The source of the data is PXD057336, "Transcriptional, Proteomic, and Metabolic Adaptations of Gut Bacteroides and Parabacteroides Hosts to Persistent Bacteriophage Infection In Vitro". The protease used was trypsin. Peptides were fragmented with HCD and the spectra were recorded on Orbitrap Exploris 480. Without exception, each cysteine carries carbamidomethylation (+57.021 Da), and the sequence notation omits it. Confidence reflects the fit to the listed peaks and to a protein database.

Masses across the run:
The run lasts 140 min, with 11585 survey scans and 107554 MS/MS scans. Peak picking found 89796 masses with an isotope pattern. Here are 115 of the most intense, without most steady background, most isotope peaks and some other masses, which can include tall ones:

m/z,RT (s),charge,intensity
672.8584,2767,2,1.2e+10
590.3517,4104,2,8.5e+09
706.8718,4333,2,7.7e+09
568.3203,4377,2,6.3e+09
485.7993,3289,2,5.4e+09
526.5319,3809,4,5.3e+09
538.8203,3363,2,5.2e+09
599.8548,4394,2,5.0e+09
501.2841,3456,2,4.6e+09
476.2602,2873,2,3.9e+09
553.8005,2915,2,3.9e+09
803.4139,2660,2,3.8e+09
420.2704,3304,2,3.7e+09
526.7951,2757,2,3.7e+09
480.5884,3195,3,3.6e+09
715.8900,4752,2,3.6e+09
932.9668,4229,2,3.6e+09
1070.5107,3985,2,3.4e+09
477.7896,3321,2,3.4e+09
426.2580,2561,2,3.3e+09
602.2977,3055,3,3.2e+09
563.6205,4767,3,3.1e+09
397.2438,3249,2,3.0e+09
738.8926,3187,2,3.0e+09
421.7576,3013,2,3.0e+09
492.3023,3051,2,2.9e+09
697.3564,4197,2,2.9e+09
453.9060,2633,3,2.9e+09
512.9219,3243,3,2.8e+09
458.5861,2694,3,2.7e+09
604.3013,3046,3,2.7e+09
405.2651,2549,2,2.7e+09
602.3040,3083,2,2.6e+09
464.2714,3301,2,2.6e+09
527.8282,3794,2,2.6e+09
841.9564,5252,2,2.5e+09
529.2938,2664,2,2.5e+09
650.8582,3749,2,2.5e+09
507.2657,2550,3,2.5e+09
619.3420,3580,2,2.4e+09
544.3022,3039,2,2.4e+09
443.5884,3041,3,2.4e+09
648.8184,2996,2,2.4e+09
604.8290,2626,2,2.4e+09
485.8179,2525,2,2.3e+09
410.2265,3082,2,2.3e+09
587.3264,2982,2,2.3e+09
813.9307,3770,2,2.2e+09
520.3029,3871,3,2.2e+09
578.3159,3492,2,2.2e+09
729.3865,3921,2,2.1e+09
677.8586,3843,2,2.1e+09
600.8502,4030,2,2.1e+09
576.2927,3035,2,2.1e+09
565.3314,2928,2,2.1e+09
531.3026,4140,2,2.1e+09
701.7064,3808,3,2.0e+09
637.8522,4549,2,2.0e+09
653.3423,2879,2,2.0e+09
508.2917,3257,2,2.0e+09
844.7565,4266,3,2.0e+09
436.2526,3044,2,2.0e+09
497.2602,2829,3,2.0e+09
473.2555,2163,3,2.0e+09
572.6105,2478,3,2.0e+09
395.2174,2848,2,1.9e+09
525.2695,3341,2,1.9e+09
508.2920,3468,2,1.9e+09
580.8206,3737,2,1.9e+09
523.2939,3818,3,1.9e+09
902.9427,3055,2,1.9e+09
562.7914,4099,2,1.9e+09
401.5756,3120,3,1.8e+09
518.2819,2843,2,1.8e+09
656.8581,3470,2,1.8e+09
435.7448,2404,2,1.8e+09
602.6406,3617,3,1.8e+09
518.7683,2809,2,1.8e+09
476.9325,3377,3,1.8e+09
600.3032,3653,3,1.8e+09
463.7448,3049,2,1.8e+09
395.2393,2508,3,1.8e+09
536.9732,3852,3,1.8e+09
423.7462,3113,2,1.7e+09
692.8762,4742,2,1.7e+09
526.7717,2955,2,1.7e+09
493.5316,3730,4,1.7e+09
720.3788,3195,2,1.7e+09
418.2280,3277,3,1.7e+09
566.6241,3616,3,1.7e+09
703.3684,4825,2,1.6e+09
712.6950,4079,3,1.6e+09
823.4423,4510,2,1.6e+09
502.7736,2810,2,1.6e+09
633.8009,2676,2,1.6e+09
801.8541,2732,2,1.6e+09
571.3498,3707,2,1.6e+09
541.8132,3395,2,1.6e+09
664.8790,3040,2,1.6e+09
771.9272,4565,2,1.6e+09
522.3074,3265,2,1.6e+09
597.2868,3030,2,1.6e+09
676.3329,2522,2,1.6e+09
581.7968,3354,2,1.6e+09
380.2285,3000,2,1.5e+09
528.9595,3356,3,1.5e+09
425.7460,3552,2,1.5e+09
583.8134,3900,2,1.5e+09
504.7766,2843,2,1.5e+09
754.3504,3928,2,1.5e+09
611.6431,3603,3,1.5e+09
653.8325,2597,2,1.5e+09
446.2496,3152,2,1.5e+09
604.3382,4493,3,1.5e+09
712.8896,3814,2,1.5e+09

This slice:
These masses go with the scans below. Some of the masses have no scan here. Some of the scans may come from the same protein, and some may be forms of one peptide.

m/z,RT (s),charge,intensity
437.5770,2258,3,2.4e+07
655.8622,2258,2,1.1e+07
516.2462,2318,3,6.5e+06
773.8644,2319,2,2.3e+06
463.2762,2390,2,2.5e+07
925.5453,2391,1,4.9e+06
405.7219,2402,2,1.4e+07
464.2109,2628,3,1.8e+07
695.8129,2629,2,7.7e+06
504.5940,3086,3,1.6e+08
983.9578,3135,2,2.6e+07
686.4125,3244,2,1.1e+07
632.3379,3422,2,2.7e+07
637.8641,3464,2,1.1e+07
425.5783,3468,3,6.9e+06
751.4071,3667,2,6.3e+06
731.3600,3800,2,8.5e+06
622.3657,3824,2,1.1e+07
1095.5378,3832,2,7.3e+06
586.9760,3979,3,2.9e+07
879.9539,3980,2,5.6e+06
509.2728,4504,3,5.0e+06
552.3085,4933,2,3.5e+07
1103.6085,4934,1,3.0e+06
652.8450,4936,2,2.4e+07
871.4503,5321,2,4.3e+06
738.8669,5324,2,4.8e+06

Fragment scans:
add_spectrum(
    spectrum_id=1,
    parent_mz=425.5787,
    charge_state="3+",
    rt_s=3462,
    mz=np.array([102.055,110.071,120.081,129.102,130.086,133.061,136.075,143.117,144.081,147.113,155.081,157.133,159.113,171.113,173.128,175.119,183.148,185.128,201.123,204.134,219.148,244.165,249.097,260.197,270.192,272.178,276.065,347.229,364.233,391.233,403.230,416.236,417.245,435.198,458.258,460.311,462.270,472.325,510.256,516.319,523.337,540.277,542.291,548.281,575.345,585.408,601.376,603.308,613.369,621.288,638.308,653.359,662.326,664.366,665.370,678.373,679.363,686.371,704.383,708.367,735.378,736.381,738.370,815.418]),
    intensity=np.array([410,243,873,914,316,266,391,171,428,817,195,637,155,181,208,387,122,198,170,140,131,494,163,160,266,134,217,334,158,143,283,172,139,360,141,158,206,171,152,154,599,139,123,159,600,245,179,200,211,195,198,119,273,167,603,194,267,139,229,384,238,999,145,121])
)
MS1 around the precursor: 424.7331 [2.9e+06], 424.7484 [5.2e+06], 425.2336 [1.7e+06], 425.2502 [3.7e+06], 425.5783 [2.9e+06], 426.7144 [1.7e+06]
Interpreted peaks: {"y1 +K": 147.113, "y2 +L": 260.197, "y3 +S": 347.229, "y4 +L": 460.311, "y5 +D": 575.345, "y6 +E": 704.383, "b4": 458.258, "b7 +LED": 815.418, "y1-H2O": 129.102, "y1-NH3": 130.086, "y6-H2O": 686.371, "E immonium": 102.055}
Likeliest peptide: LKSELEDLSLK
Est. probability: 0.99
Lower-ranked matches: none
Likely also present: RYDINPIIDR, charge 3, m/z 425.56; its peaks: y1 175.119, y3 403.230, b3 435.198, b4 548.281, y5 613.369, b5 662.326

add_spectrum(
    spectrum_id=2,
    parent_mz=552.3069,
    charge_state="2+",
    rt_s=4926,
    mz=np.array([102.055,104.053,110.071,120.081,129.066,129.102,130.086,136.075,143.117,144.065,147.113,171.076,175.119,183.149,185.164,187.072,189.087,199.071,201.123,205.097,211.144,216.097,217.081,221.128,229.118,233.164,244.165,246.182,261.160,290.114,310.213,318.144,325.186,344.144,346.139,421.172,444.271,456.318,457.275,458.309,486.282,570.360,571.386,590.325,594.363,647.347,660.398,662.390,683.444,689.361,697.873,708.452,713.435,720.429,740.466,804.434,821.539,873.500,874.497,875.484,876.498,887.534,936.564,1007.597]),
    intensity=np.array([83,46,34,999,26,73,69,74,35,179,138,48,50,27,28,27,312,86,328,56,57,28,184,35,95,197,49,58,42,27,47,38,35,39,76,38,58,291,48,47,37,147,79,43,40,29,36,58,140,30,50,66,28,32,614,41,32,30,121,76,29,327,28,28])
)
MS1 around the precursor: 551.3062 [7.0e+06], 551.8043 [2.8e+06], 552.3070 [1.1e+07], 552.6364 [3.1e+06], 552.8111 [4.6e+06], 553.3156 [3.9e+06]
Interpreted peaks: {"y1 +K": 147.113, "y2 +V": 246.182, "y4 +PL": 456.318, "y5 +N": 570.360, "y6 +L": 683.444, "y7 +G": 740.466, "y8 +F": 887.534, "y8^2": 444.271, "b2 +DT": 217.081, "b4 +FG": 421.172, "y1-H2O": 129.102, "y1-NH3": 130.086, "y9-NH3^2": 486.282, "b2-H2O": 199.071, "b3-H2O": 346.139, "a2": 189.087, "int. PL-CO": 183.149, "int. FG": 205.097, "int. PL": 211.144, "int. PLV": 310.213, "int. LNP": 325.186, "F immonium": 120.081}
Likeliest peptide: DTFGLNPLVK
Est. probability: 0.99
Lower-ranked matches: none
Likely also present: FITNGDADIHLVLAR, charge 3, m/z 552.30; its peaks: y1 175.119, b2 261.160, y4 458.309, y6 708.452, y7 821.539, y8 936.564, y9 1007.597

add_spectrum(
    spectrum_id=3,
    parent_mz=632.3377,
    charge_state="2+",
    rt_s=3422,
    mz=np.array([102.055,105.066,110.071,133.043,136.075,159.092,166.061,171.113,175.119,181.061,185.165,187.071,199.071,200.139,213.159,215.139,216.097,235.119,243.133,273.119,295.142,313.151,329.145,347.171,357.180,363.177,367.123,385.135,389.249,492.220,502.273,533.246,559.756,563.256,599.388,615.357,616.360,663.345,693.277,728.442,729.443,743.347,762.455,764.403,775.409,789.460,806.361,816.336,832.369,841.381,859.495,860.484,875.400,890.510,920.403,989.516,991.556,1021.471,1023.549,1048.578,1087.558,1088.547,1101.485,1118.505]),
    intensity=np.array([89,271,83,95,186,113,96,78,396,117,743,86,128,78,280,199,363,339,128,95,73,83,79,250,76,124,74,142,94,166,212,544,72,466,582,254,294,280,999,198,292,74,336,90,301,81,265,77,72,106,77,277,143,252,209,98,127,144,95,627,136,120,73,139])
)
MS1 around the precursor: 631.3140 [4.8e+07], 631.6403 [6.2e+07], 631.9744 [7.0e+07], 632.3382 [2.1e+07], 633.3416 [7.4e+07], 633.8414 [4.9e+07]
Interpreted peaks: {"y1 +R": 175.119, "y3 +TL": 389.249, "y5 +PI": 599.388, "y6 +Y": 762.455, "y7 +Q": 890.510, "y8 +T": 991.556, "y9 +G": 1048.578, "b2 +SQ": 216.097, "b3 +G": 273.119, "b2-NH3": 199.071, "Y immonium": 136.075}
Likeliest peptide: SQGTQYPITLR
Est. probability: 0.99
Lower-ranked matches: none

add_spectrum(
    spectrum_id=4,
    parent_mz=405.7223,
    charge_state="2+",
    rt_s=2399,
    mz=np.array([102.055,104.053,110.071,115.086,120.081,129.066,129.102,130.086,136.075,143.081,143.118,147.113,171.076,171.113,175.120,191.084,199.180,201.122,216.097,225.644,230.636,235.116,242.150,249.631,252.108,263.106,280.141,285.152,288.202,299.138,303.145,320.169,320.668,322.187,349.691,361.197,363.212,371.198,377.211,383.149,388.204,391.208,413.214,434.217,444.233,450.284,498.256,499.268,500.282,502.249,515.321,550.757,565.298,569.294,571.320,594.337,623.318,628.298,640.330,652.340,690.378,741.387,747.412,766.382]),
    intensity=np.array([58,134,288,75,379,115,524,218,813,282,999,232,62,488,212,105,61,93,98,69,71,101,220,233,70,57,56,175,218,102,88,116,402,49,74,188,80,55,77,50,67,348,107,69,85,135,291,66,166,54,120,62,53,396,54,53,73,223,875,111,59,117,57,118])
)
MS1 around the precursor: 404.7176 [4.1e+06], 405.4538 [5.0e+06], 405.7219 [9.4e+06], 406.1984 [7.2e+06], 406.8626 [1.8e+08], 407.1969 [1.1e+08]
Interpreted peaks: {"y1 +R": 175.120, "y2 +W": 361.197, "y3 +H": 498.256, "y4 +A": 569.294, "y4^2": 285.152, "y5 +A": 640.330, "y5^2": 320.668, "y6^2 +L": 377.211, "b2 +GL": 171.113, "b3 +A": 242.150, "a2": 143.118, "int. AAH": 280.141, "H immonium": 110.071}
Likeliest peptide: GLAAHWR
Est. probability: 0.99
Lower-ranked matches: none
Likely also present: YRAPYTTNSDFRK, charge 4, m/z 405.45; its peaks: y1 147.113, b2 320.169, b3 391.208, y3 450.284, y5 652.340, y6 766.382

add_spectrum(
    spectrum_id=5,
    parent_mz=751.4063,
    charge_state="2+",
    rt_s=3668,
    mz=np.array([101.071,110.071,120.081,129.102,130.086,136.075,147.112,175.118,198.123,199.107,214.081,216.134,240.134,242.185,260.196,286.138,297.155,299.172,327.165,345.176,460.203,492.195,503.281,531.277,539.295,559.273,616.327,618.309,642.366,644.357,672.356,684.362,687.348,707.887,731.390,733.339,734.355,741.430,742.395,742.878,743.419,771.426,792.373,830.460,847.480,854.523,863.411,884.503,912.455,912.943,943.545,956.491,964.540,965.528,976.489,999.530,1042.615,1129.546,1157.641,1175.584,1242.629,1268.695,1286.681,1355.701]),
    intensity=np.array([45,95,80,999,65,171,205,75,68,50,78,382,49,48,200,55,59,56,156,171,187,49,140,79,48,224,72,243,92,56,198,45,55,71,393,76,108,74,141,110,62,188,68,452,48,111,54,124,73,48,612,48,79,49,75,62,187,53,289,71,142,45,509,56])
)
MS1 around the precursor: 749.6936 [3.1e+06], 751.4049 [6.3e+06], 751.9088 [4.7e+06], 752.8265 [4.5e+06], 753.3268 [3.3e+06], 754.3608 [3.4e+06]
Interpreted peaks: {"y1 +K": 147.112, "y2 +L": 260.196, "y4 +QD": 503.281, "y5 +D": 618.309, "y6 +I": 731.390, "y7 +V": 830.460, "y8 +L": 943.545, "y9 +V": 1042.615, "y10 +D": 1157.641, "y11 +E": 1286.681, "y12^2 +K": 707.887, "b2 +SK": 216.134, "b3 +E": 345.176, "b4 +D": 460.203, "b5 +V": 559.273, "b6 +L": 672.356, "b7 +V": 771.426, "b8 +I": 884.503, "b9 +D": 999.530, "b11 +QD": 1242.629, "b12 +L": 1355.701, "y1-H2O": 129.102, "y1-NH3": 130.086, "y2-H2O": 242.185, "b2-H2O": 198.123, "b2-NH3": 199.107, "b3-H2O": 327.165, "a5": 531.277, "a6": 644.357, "prec-H2O^2": 742.395, "Q immonium": 101.071}
Likeliest peptide: SKEDVLVIDQDLK
Est. probability: 0.99
Lower-ranked matches: none

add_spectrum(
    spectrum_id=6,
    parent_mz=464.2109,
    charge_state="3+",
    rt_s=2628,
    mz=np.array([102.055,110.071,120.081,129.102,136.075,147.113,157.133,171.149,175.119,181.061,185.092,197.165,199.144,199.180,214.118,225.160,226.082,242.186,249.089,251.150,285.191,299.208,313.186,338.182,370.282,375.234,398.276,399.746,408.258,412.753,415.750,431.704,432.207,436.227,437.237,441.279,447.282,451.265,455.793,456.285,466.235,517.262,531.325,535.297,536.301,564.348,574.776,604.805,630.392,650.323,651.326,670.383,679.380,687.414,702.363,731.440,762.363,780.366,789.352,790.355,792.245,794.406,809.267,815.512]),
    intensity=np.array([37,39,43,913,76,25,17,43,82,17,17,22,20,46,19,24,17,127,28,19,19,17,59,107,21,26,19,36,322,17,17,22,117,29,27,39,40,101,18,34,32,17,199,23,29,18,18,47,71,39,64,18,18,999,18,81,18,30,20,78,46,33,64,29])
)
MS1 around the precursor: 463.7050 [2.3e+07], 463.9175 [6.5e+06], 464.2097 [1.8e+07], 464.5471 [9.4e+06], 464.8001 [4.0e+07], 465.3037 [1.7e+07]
Interpreted peaks: {"y1 +R": 175.119, "y2 +Y": 338.182, "y3 +I": 451.265, "y4 +I": 564.348, "y5 +D": 679.380, "y6 +D": 794.406, "y7^2 +H": 466.235, "b2-H2O": 226.082, "b7-H2O": 809.267, "a1": 102.055, "H immonium": 110.071, "Y immonium": 136.075}
Likeliest peptide: ENDTHDDIIYR
Est. probability: 0.90
Lower-ranked matches: none
Likely also present: LKGVGVLSR, charge 2, m/z 464.80; its peaks: b2 242.186, b3 299.208, y3 375.234, b4 398.276, y5 531.325, y6 630.392, y7 687.414, y8 815.512

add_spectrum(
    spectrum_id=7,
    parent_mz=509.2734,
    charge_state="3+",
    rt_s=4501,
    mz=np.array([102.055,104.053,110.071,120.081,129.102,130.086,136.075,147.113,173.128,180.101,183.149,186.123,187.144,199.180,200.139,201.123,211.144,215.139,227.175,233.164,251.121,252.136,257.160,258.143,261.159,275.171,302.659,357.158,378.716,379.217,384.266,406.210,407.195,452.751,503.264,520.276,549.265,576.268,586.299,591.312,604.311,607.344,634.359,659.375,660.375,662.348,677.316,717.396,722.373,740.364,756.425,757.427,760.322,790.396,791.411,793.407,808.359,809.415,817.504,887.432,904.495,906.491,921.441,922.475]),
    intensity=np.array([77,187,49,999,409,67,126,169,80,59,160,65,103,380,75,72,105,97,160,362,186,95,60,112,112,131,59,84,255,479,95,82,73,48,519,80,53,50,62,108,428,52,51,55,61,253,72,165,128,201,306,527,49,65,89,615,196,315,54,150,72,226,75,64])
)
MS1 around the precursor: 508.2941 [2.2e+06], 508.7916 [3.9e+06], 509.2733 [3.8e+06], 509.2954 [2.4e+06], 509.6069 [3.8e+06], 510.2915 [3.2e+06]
Interpreted peaks: {"y1 +K": 147.113, "y2 +Q": 275.171, "y3 +M": 406.210, "y4 +P": 503.264, "y4^2": 252.136, "y5 +T": 604.311, "y5^2": 302.659, "y6 +I": 717.396, "b3 +DKY": 407.195, "b4 +I": 520.276, "b5 +A": 591.312, "b6 +A": 662.348, "b7 +F": 809.415, "y1-H2O": 129.102, "y1-NH3": 130.086, "y2-H2O": 257.160, "y2-NH3": 258.143, "y5-H2O": 586.299, "b7-H2O": 791.411, "b8-H2O": 904.495, "b8-H2O^2": 452.751, "a6": 634.359, "int. PMQ": 357.158, "M immonium": 104.053, "F immonium": 120.081, "Y immonium": 136.075}
Likeliest peptide: DKYIAAFITPMQK
Est. probability: 0.99
Lower-ranked matches: none

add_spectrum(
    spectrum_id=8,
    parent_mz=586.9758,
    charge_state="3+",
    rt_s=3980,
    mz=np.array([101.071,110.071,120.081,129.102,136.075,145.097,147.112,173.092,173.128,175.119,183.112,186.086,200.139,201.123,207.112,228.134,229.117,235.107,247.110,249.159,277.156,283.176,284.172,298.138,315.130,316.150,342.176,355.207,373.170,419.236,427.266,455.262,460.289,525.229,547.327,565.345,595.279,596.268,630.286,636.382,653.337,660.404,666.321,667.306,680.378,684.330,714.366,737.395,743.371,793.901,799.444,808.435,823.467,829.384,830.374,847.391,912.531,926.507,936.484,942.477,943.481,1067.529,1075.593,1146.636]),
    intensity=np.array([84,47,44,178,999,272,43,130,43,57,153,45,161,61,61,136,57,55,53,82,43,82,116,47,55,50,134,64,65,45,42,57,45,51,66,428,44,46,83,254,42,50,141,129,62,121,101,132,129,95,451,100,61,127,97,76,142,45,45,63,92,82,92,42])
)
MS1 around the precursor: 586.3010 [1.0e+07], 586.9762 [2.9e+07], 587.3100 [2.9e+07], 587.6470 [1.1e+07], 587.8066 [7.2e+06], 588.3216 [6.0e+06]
Interpreted peaks: {"y1 +K": 147.112, "y2 +H": 284.172, "y3 +A": 355.207, "y5 +PL": 565.345, "y5^2": 283.176, "y6 +A": 636.382, "y7 +Y": 799.444, "y8 +L": 912.531, "y9 +Y": 1075.593, "y10 +A": 1146.636, "b2 +QV": 228.134, "b7": 684.330, "b8 +Y": 847.391, "y1-H2O": 129.102, "b5-NH3": 525.229, "b6-H2O": 595.279, "b6-NH3": 596.268, "b7-H2O": 666.321, "b7-NH3": 667.306, "b8-H2O": 829.384, "b8-NH3": 830.374, "a1": 101.071, "a2": 200.139, "int. AN": 186.086, "int. AY-CO": 207.112, "int. AY": 235.107, "int. YL-CO": 249.159, "int. YL": 277.156, "int. ANE": 315.130, "H immonium": 110.071, "Y immonium": 136.075}
Likeliest peptide: QVANEAAYLYAPLAHK
Est. probability: 0.99
Lower-ranked matches: none
Likely also present: TAYDKIMQAGGYVSVR, charge 3, m/z 586.96; its peaks: b2 173.092, y1 175.119, y4 460.289, y7 737.395, y8 808.435, y9 936.484, y10 1067.529

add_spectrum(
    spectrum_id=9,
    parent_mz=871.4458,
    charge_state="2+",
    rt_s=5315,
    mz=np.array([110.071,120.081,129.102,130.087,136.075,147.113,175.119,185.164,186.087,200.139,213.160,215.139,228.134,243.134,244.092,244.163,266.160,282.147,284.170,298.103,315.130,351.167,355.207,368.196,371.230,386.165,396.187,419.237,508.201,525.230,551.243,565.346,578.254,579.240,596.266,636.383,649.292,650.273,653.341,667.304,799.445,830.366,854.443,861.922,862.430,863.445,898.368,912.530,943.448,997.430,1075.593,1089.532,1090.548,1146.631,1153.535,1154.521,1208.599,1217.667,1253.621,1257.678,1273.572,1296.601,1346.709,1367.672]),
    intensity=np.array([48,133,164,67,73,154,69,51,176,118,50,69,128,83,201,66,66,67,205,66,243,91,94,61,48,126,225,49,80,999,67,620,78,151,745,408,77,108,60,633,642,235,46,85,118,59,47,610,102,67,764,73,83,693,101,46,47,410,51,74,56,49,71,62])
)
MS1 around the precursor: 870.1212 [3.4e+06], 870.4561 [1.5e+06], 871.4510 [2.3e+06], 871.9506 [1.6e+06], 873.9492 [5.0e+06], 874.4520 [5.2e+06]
Compared with scan 8, this peptide measures about 17.03 Da lighter. Recurring here: scan 8's y2, y3, y5, y6, y7, y8, y9 and y10. Moved by the same mass: that scan's b7 to 667.304, b8 to 830.366.
Interpreted peaks: {"y1 +K": 147.113, "y2 +H": 284.170, "y3 +A": 355.207, "y5 +PL": 565.346, "y6 +A": 636.383, "y7 +Y": 799.445, "y8 +L": 912.530, "y9 +Y": 1075.593, "y10 +A": 1146.631, "y11 +A": 1217.667, "y12 +E": 1346.709, "b3 +[Gln->pyro-Glu]-QVA": 282.147, "b4 +N": 396.187, "b5 +E": 525.230, "b6 +A": 596.266, "b7 +A": 667.304, "b8 +Y": 830.366, "b9 +L": 943.448, "y1-H2O": 129.102, "y1-NH3": 130.087, "y2-H2O": 266.160, "b5-NH3": 508.201, "b6-H2O": 578.254, "b6-NH3": 579.240, "b7-H2O": 649.292, "b7-NH3": 650.273, "int. AN": 186.087, "int. NE": 244.092, "int. ANE": 315.130, "int. ANEA": 386.165, "int. PLAH": 419.237, "H immonium": 110.071, "Y immonium": 136.075}
Likeliest peptide: [Gln->pyro-Glu]-QVANEAAYLYAPLAHK
Est. probability: 0.99
Lower-ranked matches: none

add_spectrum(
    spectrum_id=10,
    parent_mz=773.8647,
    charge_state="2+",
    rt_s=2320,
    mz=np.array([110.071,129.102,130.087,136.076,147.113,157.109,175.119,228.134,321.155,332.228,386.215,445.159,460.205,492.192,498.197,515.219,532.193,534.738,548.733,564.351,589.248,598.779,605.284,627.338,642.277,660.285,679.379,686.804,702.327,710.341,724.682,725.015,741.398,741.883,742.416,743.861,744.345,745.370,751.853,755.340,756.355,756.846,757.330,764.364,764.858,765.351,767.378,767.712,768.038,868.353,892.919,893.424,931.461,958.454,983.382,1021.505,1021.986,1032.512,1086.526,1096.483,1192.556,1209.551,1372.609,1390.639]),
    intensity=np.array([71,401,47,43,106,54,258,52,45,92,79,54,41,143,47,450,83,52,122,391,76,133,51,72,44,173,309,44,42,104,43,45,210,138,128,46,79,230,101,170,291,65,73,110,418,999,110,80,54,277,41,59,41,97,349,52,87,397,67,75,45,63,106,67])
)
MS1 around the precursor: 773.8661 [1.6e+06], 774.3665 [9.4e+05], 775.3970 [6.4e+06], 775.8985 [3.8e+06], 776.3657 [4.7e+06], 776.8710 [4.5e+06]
Relative to scan 6, the neutral mass is about 156.10 Da heavier. Shared peaks include that scan's y1, y4 and y5.
Interpreted peaks: {"y1 +R": 175.119, "y4 +IIY": 564.351, "y5 +D": 679.379, "y7 +HD": 931.461, "y8 +T": 1032.512, "y11 +END": 1390.639, "b4": 515.219, "b7 +THD": 868.353, "b8 +D": 983.382, "b8^2": 492.192, "b9 +I": 1096.483, "b9^2": 548.733, "b10 +I": 1209.551, "b10^2": 605.284, "b11 +Y": 1372.609, "b11^2": 686.804, "y1-H2O": 157.109, "y2-NH3": 321.155, "b4-NH3": 498.197, "prec-H2O^2": 764.858, "prec-NH3^2": 765.351, "H immonium": 110.071, "Y immonium": 136.076}
Likeliest peptide: RENDTHDDIIYR
Est. probability: 0.99
Lower-ranked matches: none

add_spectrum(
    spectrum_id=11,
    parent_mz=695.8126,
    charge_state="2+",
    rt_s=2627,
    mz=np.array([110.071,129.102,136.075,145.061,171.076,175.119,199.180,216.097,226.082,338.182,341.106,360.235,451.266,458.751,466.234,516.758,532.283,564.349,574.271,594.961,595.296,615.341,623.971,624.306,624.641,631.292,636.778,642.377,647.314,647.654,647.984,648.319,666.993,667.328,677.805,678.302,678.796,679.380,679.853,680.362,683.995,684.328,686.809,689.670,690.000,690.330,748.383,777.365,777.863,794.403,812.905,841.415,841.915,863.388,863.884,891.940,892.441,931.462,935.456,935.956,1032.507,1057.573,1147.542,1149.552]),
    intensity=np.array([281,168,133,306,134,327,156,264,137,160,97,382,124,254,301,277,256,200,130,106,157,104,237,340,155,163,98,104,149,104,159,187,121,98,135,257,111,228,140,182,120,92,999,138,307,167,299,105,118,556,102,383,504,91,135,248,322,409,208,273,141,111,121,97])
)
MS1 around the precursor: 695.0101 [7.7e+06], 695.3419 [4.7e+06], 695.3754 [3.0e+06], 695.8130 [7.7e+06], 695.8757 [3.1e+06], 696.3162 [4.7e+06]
Same neutral mass as scan 6, at another charge and at about the same time. The peaks in common include scan 6's y1, y2, y3, y4, y5, y6 and y7^2.
Interpreted peaks: {"y1 +R": 175.119, "y2 +Y": 338.182, "y3 +I": 451.266, "y4 +I": 564.349, "y5 +D": 679.380, "y6 +D": 794.403, "y7 +H": 931.462, "y7^2": 466.234, "y8 +T": 1032.507, "y8^2": 516.758, "y9 +D": 1147.542, "y9^2": 574.271, "y10^2 +N": 631.292, "b2-H2O": 226.082, "b3-H2O": 341.106, "a2": 216.097, "prec-H2O^2": 686.809, "H immonium": 110.071, "Y immonium": 136.075}
Likeliest peptide: ENDTHDDIIYR
Est. probability: 0.99
Lower-ranked matches: none

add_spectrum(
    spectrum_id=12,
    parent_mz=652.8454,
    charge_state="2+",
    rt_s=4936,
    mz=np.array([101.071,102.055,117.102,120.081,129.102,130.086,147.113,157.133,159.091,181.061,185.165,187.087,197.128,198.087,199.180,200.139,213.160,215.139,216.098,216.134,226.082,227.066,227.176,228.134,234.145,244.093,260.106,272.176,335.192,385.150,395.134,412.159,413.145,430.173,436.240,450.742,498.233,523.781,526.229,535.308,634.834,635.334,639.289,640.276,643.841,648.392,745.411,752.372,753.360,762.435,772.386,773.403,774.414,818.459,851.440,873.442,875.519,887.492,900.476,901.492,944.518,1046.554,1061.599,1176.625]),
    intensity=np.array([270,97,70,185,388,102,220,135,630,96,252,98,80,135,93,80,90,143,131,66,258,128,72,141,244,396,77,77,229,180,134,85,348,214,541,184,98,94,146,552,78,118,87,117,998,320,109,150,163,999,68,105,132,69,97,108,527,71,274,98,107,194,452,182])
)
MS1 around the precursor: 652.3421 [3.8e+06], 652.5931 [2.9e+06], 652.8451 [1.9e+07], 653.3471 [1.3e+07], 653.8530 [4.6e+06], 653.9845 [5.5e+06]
Interpreted peaks: {"y1 +K": 147.113, "y2 +S": 234.145, "y3 +T": 335.192, "y4 +T": 436.240, "y5 +V": 535.308, "y6 +I": 648.392, "y7 +N": 762.435, "y8 +L": 875.519, "y9 +W": 1061.599, "y10 +D": 1176.625, "b2 +QD": 244.093, "b3 +W": 430.173, "y1-H2O": 129.102, "y1-NH3": 130.086, "y2-H2O": 216.134, "y7-NH3": 745.411, "b2-H2O": 226.082, "b2-NH3": 227.066, "b3-H2O": 412.159, "b3-NH3": 413.145, "b4-NH3": 526.229, "b5-H2O": 639.289, "b5-NH3": 640.276, "b6-H2O": 752.372, "b6-NH3": 753.360, "b7-H2O": 851.440, "a1": 101.071, "a2": 216.098, "prec-H2O^2": 643.841, "int. IV-CO": 185.165, "int. LN-CO": 200.139, "int. IV": 213.160, "int. LN": 228.134, "W immonium": 159.091}
Likeliest peptide: QDWLNIVTTSK
Est. probability: 0.99
Lower-ranked matches: none
Likely also present: FGGKLEAAIGIPEEELRK, charge 3, m/z 653.03; its peaks: b8 774.414, b9 887.492, y7 900.476, b10 944.518

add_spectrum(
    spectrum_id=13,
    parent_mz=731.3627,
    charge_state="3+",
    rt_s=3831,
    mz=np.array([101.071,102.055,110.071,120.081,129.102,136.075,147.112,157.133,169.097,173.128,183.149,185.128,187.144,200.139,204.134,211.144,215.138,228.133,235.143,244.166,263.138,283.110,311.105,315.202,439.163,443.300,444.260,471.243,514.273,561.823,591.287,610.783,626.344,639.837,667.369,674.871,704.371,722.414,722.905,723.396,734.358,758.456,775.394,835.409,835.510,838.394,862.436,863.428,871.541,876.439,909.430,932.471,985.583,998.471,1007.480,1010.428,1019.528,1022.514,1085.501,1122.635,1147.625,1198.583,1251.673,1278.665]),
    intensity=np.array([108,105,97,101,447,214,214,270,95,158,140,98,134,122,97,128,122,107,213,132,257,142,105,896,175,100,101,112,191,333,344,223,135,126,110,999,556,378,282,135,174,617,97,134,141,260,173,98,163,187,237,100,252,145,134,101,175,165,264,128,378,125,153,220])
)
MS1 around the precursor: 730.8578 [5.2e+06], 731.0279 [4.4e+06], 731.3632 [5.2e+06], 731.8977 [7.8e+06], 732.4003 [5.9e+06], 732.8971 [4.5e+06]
Interpreted peaks: {"y1 +K": 147.112, "y2 +P": 244.166, "y7": 775.394, "y8 +T": 876.439, "y9 +M": 1007.480, "b2 +QV": 228.133, "y1-H2O": 129.102, "a1": 101.071, "a2": 200.139, "E immonium": 102.055}
Likeliest peptide: QVLNSGDQVEIMTSNTQTPK as its M+2 isotope
Est. probability: 0.85
Lower-ranked matches: none

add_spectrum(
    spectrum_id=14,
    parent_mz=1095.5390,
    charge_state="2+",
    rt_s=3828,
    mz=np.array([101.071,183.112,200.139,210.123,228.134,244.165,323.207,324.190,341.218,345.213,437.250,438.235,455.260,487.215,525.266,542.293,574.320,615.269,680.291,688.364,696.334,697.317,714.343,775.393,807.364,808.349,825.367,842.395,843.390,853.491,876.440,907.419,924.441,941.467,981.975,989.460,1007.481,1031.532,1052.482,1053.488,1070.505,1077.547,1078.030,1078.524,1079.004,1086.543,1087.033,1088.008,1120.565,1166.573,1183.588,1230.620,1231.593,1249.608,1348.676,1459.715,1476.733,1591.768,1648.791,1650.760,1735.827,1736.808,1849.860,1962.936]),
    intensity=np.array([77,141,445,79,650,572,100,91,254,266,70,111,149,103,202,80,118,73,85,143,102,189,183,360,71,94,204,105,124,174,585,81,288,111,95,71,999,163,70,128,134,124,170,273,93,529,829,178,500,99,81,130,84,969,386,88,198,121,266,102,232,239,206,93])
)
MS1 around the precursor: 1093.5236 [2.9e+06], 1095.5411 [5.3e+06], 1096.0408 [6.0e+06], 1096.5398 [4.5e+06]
Interpreted peaks: {"y2 +PK": 244.165, "y3 +T": 345.213, "y5 +TQ": 574.320, "y6 +N": 688.364, "y7 +S": 775.393, "y8 +T": 876.440, "y9 +M": 1007.481, "y10 +I": 1120.565, "y11 +E": 1249.608, "y12 +V": 1348.676, "y13 +Q": 1476.733, "y14 +D": 1591.768, "y15 +G": 1648.791, "y16 +S": 1735.827, "y17 +N": 1849.860, "y18 +L": 1962.936, "y18^2": 981.975, "b2 +QV": 228.134, "b3 +L": 341.218, "b4 +N": 455.260, "b5 +S": 542.293, "b7 +GD": 714.343, "b8 +Q": 842.395, "b9 +V": 941.467, "b10 +E": 1070.505, "b11 +I": 1183.588, "y11-H2O": 1231.593, "y13-NH3": 1459.715, "b2-H2O": 210.123, "b3-H2O": 323.207, "b3-NH3": 324.190, "b4-H2O": 437.250, "b4-NH3": 438.235, "b5-NH3": 525.266, "b7-H2O": 696.334, "b7-NH3": 697.317, "b8-NH3": 825.367, "b9-NH3": 924.441, "b10-NH3": 1053.488, "b11-NH3": 1166.573, "a1": 101.071, "a2": 200.139, "prec-NH3^2": 1087.033}
Likeliest peptide: QVLNSGDQVEIMTSNTQTPK
Est. probability: 0.99
Lower-ranked matches: none

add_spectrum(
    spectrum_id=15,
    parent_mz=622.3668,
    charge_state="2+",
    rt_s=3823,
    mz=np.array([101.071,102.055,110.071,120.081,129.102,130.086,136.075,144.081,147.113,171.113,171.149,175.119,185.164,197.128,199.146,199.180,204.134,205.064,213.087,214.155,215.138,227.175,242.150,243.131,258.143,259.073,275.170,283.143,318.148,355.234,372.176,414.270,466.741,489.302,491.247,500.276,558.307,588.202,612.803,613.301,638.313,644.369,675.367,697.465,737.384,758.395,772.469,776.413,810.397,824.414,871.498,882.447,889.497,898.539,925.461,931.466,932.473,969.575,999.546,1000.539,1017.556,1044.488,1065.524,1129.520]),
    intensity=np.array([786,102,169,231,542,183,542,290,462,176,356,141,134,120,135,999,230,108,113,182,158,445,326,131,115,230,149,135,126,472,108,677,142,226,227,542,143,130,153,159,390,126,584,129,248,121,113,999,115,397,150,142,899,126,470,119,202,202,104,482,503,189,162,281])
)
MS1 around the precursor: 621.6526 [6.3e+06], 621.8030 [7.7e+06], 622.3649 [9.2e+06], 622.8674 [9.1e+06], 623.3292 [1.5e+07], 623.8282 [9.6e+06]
Interpreted peaks: {"y1 +K": 147.113, "y2 +Q": 275.170, "y4 +TL": 489.302, "y6 +GE": 675.367, "y7 +T": 776.413, "y8 +L": 889.497, "y9 +Q": 1017.556, "b2 +LL": 227.175, "b3 +Q": 355.234, "y1-H2O": 129.102, "y1-NH3": 130.086, "y2-NH3": 258.143, "y9-H2O": 999.546, "y9-H2O^2": 500.276, "a2": 199.180, "int. LT-H2O": 197.128, "int. LQ-CO": 214.155, "int. LT": 215.138, "int. LQ": 242.150, "Q immonium": 101.071, "E immonium": 102.055}
Likeliest peptide: LLQLTGETLQK
Est. probability: 0.99
Lower-ranked matches: none
Likely also present: IGM[Oxidation]TSVFSAEGK, charge 2, m/z 621.80; its peaks: b2 171.113, y2 204.134, b3 318.148, y5 491.247, y6 638.313, y7 737.384, y8 824.414, y9 925.461, y11 1129.520

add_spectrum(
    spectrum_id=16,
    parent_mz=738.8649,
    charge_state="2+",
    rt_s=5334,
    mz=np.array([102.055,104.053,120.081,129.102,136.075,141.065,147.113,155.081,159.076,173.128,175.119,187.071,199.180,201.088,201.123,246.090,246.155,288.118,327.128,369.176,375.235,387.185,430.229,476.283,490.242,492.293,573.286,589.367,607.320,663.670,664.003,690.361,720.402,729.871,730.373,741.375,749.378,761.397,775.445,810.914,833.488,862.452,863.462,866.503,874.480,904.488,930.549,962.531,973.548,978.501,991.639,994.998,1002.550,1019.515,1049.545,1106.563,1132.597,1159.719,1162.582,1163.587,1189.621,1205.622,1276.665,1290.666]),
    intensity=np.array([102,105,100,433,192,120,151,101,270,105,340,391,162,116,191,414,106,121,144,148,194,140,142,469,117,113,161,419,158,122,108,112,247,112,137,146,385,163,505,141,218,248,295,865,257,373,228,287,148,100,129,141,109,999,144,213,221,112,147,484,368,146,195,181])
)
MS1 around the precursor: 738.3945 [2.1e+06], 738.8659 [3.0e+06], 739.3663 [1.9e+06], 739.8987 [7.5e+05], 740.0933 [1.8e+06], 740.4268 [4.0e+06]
Interpreted peaks: {"y1 +R": 175.119, "y3 +TV": 375.235, "y4 +T": 476.283, "y5 +L": 589.367, "y6 +W": 775.445, "y7 +E": 904.488, "y8 +D": 1019.515, "y9 +L": 1132.597, "y10 +G": 1189.621, "y11 +T": 1290.666, "b2 +GE": 187.071, "b3 +T": 288.118, "b4-H2O": 327.128, "a2": 159.076, "prec-H2O^2": 729.871, "int. TGLD": 387.185, "E immonium": 102.055, "prec-H2O^2+i": 730.373}
Likeliest peptide: GETGLDEWLTTVR
Est. probability: 0.90
Lower-ranked matches: none
Likely also present: EAANQELLDFVAR, charge 2, m/z 738.37; its peaks: b2 201.088, y2 246.155, y4 492.293, y5 607.320, y6 720.402, y7 833.488, y8 962.531

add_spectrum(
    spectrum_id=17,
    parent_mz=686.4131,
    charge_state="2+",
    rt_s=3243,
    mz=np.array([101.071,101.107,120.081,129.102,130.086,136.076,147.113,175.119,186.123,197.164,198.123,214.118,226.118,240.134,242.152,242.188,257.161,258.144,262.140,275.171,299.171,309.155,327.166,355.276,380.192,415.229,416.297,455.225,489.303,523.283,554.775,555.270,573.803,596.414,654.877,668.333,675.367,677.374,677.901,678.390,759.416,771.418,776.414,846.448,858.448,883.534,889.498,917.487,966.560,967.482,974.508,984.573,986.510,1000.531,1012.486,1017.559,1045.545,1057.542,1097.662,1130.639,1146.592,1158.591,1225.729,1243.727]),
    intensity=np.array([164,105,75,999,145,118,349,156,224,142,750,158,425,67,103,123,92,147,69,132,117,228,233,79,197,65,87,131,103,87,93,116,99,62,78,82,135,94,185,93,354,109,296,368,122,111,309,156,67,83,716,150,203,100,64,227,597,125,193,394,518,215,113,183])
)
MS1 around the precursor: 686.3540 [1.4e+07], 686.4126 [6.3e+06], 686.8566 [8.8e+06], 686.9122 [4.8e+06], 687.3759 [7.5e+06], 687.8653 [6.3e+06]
Against scan 15, the neutral mass is about 128.09 Da heavier. Recurring here: scan 15's y1, y2, y4, y6, y7, y8 and y9.
Interpreted peaks: {"y1 +K": 147.113, "y2 +Q": 275.171, "y4 +TL": 489.303, "y6 +GE": 675.367, "y7 +T": 776.414, "y8 +L": 889.498, "y9 +Q": 1017.559, "y10 +L": 1130.639, "y11 +L": 1243.727, "b2 +KL": 242.188, "b5 +LQL": 596.414, "b8 +TGE": 883.534, "b9 +T": 984.573, "b10 +L": 1097.662, "b11 +Q": 1225.729, "y1-H2O": 129.102, "y1-NH3": 130.086, "y2-H2O": 257.161, "y2-NH3": 258.144, "y9-NH3": 1000.531, "b9-H2O": 966.560, "a1": 101.107, "prec-NH3^2": 677.901, "Q immonium": 101.071}
Likeliest peptide: KLLQLTGETLQK
Est. probability: 0.99
Lower-ranked matches: none

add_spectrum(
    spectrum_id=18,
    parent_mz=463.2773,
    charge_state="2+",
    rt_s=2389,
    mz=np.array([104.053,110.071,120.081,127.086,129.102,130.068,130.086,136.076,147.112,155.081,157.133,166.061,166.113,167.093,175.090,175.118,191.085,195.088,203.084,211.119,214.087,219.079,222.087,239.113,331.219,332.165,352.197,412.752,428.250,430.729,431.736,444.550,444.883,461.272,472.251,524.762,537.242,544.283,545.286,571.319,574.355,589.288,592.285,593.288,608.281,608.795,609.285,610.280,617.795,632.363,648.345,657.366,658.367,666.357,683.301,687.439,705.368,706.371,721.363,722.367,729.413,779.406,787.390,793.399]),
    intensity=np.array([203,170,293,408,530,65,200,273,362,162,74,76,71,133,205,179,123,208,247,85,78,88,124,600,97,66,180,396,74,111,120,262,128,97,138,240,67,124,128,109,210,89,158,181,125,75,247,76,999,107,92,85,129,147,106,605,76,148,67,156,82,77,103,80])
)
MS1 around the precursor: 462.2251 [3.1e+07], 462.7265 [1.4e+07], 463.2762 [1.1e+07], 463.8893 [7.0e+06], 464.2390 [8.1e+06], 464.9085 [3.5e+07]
Interpreted peaks: {"y1 +K": 147.112, "y4 +NSI": 461.272, "y5 +I": 574.355, "y6 +L": 687.439, "y7^2 +H": 412.752, "b2 +TH": 239.113, "b3 +L": 352.197, "b6 +INS": 666.357, "y1-H2O": 129.102, "y1-NH3": 130.086, "b6-H2O": 648.345, "a2": 211.119, "int. LINS": 428.250, "H immonium": 110.071}
Likeliest peptide: THLINSIK
Est. probability: 0.99
Lower-ranked matches: none

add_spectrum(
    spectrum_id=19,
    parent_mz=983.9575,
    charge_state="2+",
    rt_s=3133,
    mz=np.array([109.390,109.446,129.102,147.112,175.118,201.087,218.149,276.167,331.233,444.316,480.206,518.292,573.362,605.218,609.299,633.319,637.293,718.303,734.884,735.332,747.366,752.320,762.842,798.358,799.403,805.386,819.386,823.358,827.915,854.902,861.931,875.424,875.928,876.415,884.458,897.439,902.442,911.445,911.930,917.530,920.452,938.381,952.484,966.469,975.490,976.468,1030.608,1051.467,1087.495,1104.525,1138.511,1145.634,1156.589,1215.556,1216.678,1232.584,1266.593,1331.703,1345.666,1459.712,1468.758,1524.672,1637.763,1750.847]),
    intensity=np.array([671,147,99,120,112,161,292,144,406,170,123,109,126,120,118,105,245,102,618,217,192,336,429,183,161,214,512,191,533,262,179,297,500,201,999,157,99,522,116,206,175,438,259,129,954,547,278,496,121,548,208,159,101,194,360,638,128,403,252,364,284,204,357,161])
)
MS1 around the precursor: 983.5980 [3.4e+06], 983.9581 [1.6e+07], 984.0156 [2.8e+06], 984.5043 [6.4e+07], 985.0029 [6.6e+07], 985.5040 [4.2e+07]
Interpreted peaks: {"y1 +R": 175.118, "y2 +T": 276.167, "y4 +EI": 518.292, "y5 +D": 633.319, "y6 +N": 747.366, "y7 +Q": 875.424, "y8 +T": 976.468, "y9 +Q": 1104.525, "y10 +Q": 1232.584, "y11 +L": 1345.666, "y12 +N": 1459.712, "b7": 735.332, "y9-NH3": 1087.495, "y10-NH3": 1215.556, "b6-NH3": 605.218, "b7-NH3": 718.303}
Likeliest peptide: SAEGYNLQQTQNDEITR
Est. probability: 0.99
Lower-ranked matches: none
Likely also present: AEIGEHDADISKEEILAK, charge 2, m/z 984.50; its peaks: y1 147.112, b2 201.087, y2 218.149, y3 331.233, y4 444.316, y5 573.362, b6 637.293, b7 752.320, b8 823.358, y8 917.530, b9 938.381, y9 1030.608, b10 1051.467, y10 1145.634, y11 1216.678, b12 1266.593, y12 1331.703, y13 1468.758, b14 1524.672, b15 1637.763, b16 1750.847

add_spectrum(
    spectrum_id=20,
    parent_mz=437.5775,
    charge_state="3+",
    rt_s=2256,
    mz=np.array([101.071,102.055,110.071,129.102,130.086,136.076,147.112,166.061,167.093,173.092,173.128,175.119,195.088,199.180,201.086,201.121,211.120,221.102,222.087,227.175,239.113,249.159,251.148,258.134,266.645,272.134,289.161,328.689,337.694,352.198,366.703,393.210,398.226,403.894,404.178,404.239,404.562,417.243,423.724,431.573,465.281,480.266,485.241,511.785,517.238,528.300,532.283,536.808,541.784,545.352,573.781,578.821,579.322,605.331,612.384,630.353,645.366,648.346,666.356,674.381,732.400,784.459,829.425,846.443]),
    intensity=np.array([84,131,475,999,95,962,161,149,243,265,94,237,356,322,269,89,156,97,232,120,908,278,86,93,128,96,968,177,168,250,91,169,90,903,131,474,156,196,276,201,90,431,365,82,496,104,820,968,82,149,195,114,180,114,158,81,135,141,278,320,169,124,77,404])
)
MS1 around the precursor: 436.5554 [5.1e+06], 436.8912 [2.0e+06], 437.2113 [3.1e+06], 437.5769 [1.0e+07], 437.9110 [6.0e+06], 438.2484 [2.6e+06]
Against scan 18, this peptide measures about 385.17 Da heavier. Shared peaks include scan 18's b2, b3 and b6. Shifted by that mass, divided by the ion's charge: scan 18's y1 to 532.283 (y4 here), y4 to 846.443 (y7 here), y7^2 to 605.331 (y10^2 here).
Interpreted peaks: {"y1 +R": 175.119, "y2 +N": 289.161, "y4 +KD": 532.283, "y4^2": 266.645, "y5 +I": 645.366, "y6 +S": 732.400, "y6^2": 366.703, "y7 +N": 846.443, "y7^2": 423.724, "y8^2 +I": 480.266, "y9^2 +L": 536.808, "y10^2 +H": 605.331, "y10^3": 403.894, "b2 +TH": 239.113, "b3 +L": 352.198, "b4 +I": 465.281, "b5 +N": 579.322, "b6 +S": 666.356, "b9^2 +IKD": 511.785, "y2-NH3": 272.134, "y4-NH3^2": 258.134, "y9-NH3^2": 528.300, "b2-H2O": 221.102, "b6-H2O": 648.346, "a2": 211.120, "prec-H2O^3": 431.573, "int. SI-CO": 173.128, "int. LI-CO": 199.180, "int. SI": 201.121, "int. LI": 227.175, "int. HL": 251.148, "H immonium": 110.071}
Likeliest peptide: THLINSIKDNR
Est. probability: 0.99
Lower-ranked matches: none

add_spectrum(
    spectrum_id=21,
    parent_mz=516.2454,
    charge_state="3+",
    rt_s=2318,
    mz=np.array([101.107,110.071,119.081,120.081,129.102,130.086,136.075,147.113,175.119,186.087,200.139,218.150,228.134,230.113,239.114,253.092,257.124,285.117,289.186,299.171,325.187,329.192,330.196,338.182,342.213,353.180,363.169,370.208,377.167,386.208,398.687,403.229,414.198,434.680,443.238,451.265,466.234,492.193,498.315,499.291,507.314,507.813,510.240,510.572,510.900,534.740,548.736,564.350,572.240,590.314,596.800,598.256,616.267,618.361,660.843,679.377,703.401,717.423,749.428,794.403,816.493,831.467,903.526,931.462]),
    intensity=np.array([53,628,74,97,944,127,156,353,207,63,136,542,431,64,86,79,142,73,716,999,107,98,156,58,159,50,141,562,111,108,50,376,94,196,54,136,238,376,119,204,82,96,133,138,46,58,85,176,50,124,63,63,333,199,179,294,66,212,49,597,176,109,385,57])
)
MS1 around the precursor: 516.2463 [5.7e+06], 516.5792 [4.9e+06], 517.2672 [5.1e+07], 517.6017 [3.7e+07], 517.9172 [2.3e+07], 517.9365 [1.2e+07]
Same neutral mass as scan 10, in a different charge state and at about the same time. The peaks in common include scan 10's b8^2, b9^2, y1, y4, y5 and y7.
Interpreted peaks: {"y1 +R": 175.119, "y2 +Y": 338.182, "y3 +I": 451.265, "y4 +I": 564.350, "y5 +D": 679.377, "y6 +D": 794.403, "y7 +H": 931.462, "y7^2": 466.234, "b5": 616.267, "b6^2 +H": 377.167, "b7^2 +D": 434.680, "b8^2 +D": 492.193, "b9^2 +I": 548.736, "b5-H2O": 598.256, "prec-H2O^3": 510.240, "prec-NH3^3": 510.572, "H immonium": 110.071, "Y immonium": 136.075}
Likeliest peptide: RENDTHDDIIYR
Est. probability: 0.99
Lower-ranked matches: none

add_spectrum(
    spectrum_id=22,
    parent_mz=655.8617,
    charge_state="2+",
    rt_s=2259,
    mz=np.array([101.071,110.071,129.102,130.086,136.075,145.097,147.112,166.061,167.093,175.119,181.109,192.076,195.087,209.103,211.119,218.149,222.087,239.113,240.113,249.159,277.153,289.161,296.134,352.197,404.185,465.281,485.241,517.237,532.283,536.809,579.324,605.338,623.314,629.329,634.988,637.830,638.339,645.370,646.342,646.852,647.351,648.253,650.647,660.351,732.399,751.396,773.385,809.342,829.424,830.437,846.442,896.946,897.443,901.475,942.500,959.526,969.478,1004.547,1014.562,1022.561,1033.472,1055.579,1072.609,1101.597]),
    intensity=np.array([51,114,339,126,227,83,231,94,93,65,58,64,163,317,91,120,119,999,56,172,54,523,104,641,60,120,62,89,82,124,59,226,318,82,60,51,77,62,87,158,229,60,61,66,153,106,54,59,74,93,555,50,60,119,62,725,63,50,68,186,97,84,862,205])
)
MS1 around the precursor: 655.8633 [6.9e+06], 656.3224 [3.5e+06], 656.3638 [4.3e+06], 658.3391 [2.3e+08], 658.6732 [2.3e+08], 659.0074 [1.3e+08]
Same neutral mass as scan 20, in a different charge state and at about the same time. Recurring here: scan 20's y1, y2, y4, y5, y6, y7, y9^2 and y10^2.
Interpreted peaks: {"y1 +R": 175.119, "y2 +N": 289.161, "y3 +D": 404.185, "y4 +K": 532.283, "y5 +I": 645.370, "y6 +S": 732.399, "y7 +N": 846.442, "y8 +I": 959.526, "y9 +L": 1072.609, "y9^2": 536.809, "y10^2 +H": 605.338, "b2 +TH": 239.113, "b3 +L": 352.197, "b4 +I": 465.281, "b5 +N": 579.324, "b9": 1022.561, "y8-NH3": 942.500, "y9-NH3": 1055.579, "b9-H2O": 1004.547, "a2": 211.119, "prec-H2O^2": 646.852, "prec-NH3^2": 647.351, "H immonium": 110.071}
Likeliest peptide: THLINSIKDNR
Est. probability: 0.99
Lower-ranked matches: none

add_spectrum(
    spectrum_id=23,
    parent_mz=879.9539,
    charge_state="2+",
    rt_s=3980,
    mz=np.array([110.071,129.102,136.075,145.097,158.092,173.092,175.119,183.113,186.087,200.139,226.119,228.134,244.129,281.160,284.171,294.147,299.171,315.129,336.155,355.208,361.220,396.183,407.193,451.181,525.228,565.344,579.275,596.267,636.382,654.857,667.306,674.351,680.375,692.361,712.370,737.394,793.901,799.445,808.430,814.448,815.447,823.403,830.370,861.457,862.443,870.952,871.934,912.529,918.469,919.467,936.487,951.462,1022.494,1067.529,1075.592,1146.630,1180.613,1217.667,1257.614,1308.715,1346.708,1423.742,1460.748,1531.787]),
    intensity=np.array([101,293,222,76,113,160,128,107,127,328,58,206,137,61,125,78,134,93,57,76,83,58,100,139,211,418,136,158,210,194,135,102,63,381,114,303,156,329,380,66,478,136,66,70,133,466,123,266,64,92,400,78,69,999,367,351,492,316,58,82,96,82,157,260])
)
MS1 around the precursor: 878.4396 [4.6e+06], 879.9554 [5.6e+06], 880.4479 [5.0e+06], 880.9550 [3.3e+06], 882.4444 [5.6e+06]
Same neutral mass as scan 8, in a different charge state and at about the same time. The peaks in common include scan 8's y2, y3, y5, y6, y7, y8, y9 and y10.
Interpreted peaks: {"y2 +HK": 284.171, "y3 +A": 355.208, "y5 +PL": 565.344, "y6 +A": 636.382, "y7 +Y": 799.445, "y8 +L": 912.529, "y9 +Y": 1075.592, "y10 +A": 1146.630, "y11 +A": 1217.667, "y12 +E": 1346.708, "y13 +N": 1460.748, "y14 +A": 1531.787, "b2 +QV": 228.134, "b3 +A": 299.171, "y1-H2O": 129.102, "b3-H2O": 281.160, "b4-NH3": 396.183, "b5-NH3": 525.228, "b6-NH3": 596.267, "b7-NH3": 667.306, "b8-NH3": 830.370, "a2": 200.139, "prec-H2O^2": 870.952, "int. AN-CO": 158.092, "int. AN": 186.087, "int. ANE": 315.129, "H immonium": 110.071, "Y immonium": 136.075}
Likeliest peptide: QVANEAAYLYAPLAHK
Est. probability: 0.90
Lower-ranked matches: none

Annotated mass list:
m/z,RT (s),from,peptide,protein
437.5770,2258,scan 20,THLINSIKDNR,"Bifunctional (P)ppGpp synthetase/guanosine-3',5'-bis(Diphosphate) 3'-pyrophosphohydrolase (A0A412P9Q3)"
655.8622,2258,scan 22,THLINSIKDNR,"Bifunctional (P)ppGpp synthetase/guanosine-3',5'-bis(Diphosphate) 3'-pyrophosphohydrolase (A0A412P9Q3)"
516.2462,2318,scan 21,RENDTHDDIIYR,"Bifunctional (P)ppGpp synthetase/guanosine-3',5'-bis(Diphosphate) 3'-pyrophosphohydrolase (A0A412P9Q3)"
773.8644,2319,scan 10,RENDTHDDIIYR,"Bifunctional (P)ppGpp synthetase/guanosine-3',5'-bis(Diphosphate) 3'-pyrophosphohydrolase (A0A412P9Q3)"
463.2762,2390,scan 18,THLINSIK,"Bifunctional (P)ppGpp synthetase/guanosine-3',5'-bis(Diphosphate) 3'-pyrophosphohydrolase (A0A412P9Q3)"
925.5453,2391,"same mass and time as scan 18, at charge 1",THLINSIK,"Bifunctional (P)ppGpp synthetase/guanosine-3',5'-bis(Diphosphate) 3'-pyrophosphohydrolase (A0A412P9Q3)"
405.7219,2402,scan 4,GLAAHWR,"Bifunctional (P)ppGpp synthetase/guanosine-3',5'-bis(Diphosphate) 3'-pyrophosphohydrolase (A0A412P9Q3)"
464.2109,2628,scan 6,ENDTHDDIIYR,"Bifunctional (P)ppGpp synthetase/guanosine-3',5'-bis(Diphosphate) 3'-pyrophosphohydrolase (A0A412P9Q3)"
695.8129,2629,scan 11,ENDTHDDIIYR,"Bifunctional (P)ppGpp synthetase/guanosine-3',5'-bis(Diphosphate) 3'-pyrophosphohydrolase (A0A412P9Q3)"
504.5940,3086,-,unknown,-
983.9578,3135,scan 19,SAEGYNLQQTQNDEITR,"Bifunctional (P)ppGpp synthetase/guanosine-3',5'-bis(Diphosphate) 3'-pyrophosphohydrolase (A0A412P9Q3)"
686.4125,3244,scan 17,KLLQLTGETLQK,"Bifunctional (P)ppGpp synthetase/guanosine-3',5'-bis(Diphosphate) 3'-pyrophosphohydrolase (A0A412P9Q3)"
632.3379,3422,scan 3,SQGTQYPITLR,"Bifunctional (P)ppGpp synthetase/guanosine-3',5'-bis(Diphosphate) 3'-pyrophosphohydrolase (A0A412P9Q3)"
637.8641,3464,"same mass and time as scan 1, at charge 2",LKSELEDLSLK,"Bifunctional (P)ppGpp synthetase/guanosine-3',5'-bis(Diphosphate) 3'-pyrophosphohydrolase (A0A412P9Q3)"
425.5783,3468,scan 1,LKSELEDLSLK,"Bifunctional (P)ppGpp synthetase/guanosine-3',5'-bis(Diphosphate) 3'-pyrophosphohydrolase (A0A412P9Q3)"
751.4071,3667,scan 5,SKEDVLVIDQDLK,"Bifunctional (P)ppGpp synthetase/guanosine-3',5'-bis(Diphosphate) 3'-pyrophosphohydrolase (A0A412P9Q3)"
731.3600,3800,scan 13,QVLNSGDQVEIMTSNTQTPK as its M+2 isotope,"Bifunctional (P)ppGpp synthetase/guanosine-3',5'-bis(Diphosphate) 3'-pyrophosphohydrolase (A0A412P9Q3)"
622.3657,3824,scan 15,LLQLTGETLQK,"Bifunctional (P)ppGpp synthetase/guanosine-3',5'-bis(Diphosphate) 3'-pyrophosphohydrolase (A0A412P9Q3)"
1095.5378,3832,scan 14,QVLNSGDQVEIMTSNTQTPK,"Bifunctional (P)ppGpp synthetase/guanosine-3',5'-bis(Diphosphate) 3'-pyrophosphohydrolase (A0A412P9Q3)"
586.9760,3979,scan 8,QVANEAAYLYAPLAHK,"Bifunctional (P)ppGpp synthetase/guanosine-3',5'-bis(Diphosphate) 3'-pyrophosphohydrolase (A0A412P9Q3)"
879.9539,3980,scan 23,QVANEAAYLYAPLAHK,"Bifunctional (P)ppGpp synthetase/guanosine-3',5'-bis(Diphosphate) 3'-pyrophosphohydrolase (A0A412P9Q3)"
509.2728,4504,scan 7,DKYIAAFITPMQK,"Bifunctional (P)ppGpp synthetase/guanosine-3',5'-bis(Diphosphate) 3'-pyrophosphohydrolase (A0A412P9Q3)"
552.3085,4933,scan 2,DTFGLNPLVK,"Bifunctional (P)ppGpp synthetase/guanosine-3',5'-bis(Diphosphate) 3'-pyrophosphohydrolase (A0A412P9Q3)"
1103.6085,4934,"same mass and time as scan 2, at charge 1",DTFGLNPLVK,"Bifunctional (P)ppGpp synthetase/guanosine-3',5'-bis(Diphosphate) 3'-pyrophosphohydrolase (A0A412P9Q3)"
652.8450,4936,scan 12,QDWLNIVTTSK,"Bifunctional (P)ppGpp synthetase/guanosine-3',5'-bis(Diphosphate) 3'-pyrophosphohydrolase (A0A412P9Q3)"
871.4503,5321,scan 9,[Gln->pyro-Glu]-QVANEAAYLYAPLAHK,"Bifunctional (P)ppGpp synthetase/guanosine-3',5'-bis(Diphosphate) 3'-pyrophosphohydrolase (A0A412P9Q3)"
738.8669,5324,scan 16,GETGLDEWLTTVR,"Bifunctional (P)ppGpp synthetase/guanosine-3',5'-bis(Diphosphate) 3'-pyrophosphohydrolase (A0A412P9Q3)"

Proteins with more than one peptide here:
- Scans 1, 2, 3, 4, 5, 6, 7, 8, 9, 10, 11, 12, 13, 14, 15, 16, 17, 18, 19, 20, 21, 22 and 23: 17 peptides of Bifunctional (P)ppGpp synthetase/guanosine-3',5'-bis(Diphosphate) 3'-pyrophosphohydrolase (DWX27_09140, A0A412P9Q3, Bacteroides intestinalis). These scans cover residues 21-32, 40-50, 54-63, 173-188, 194-204, 226-238, 355-361, 367-379, 452-482, 561-602 and 660-670 of its 740 residues.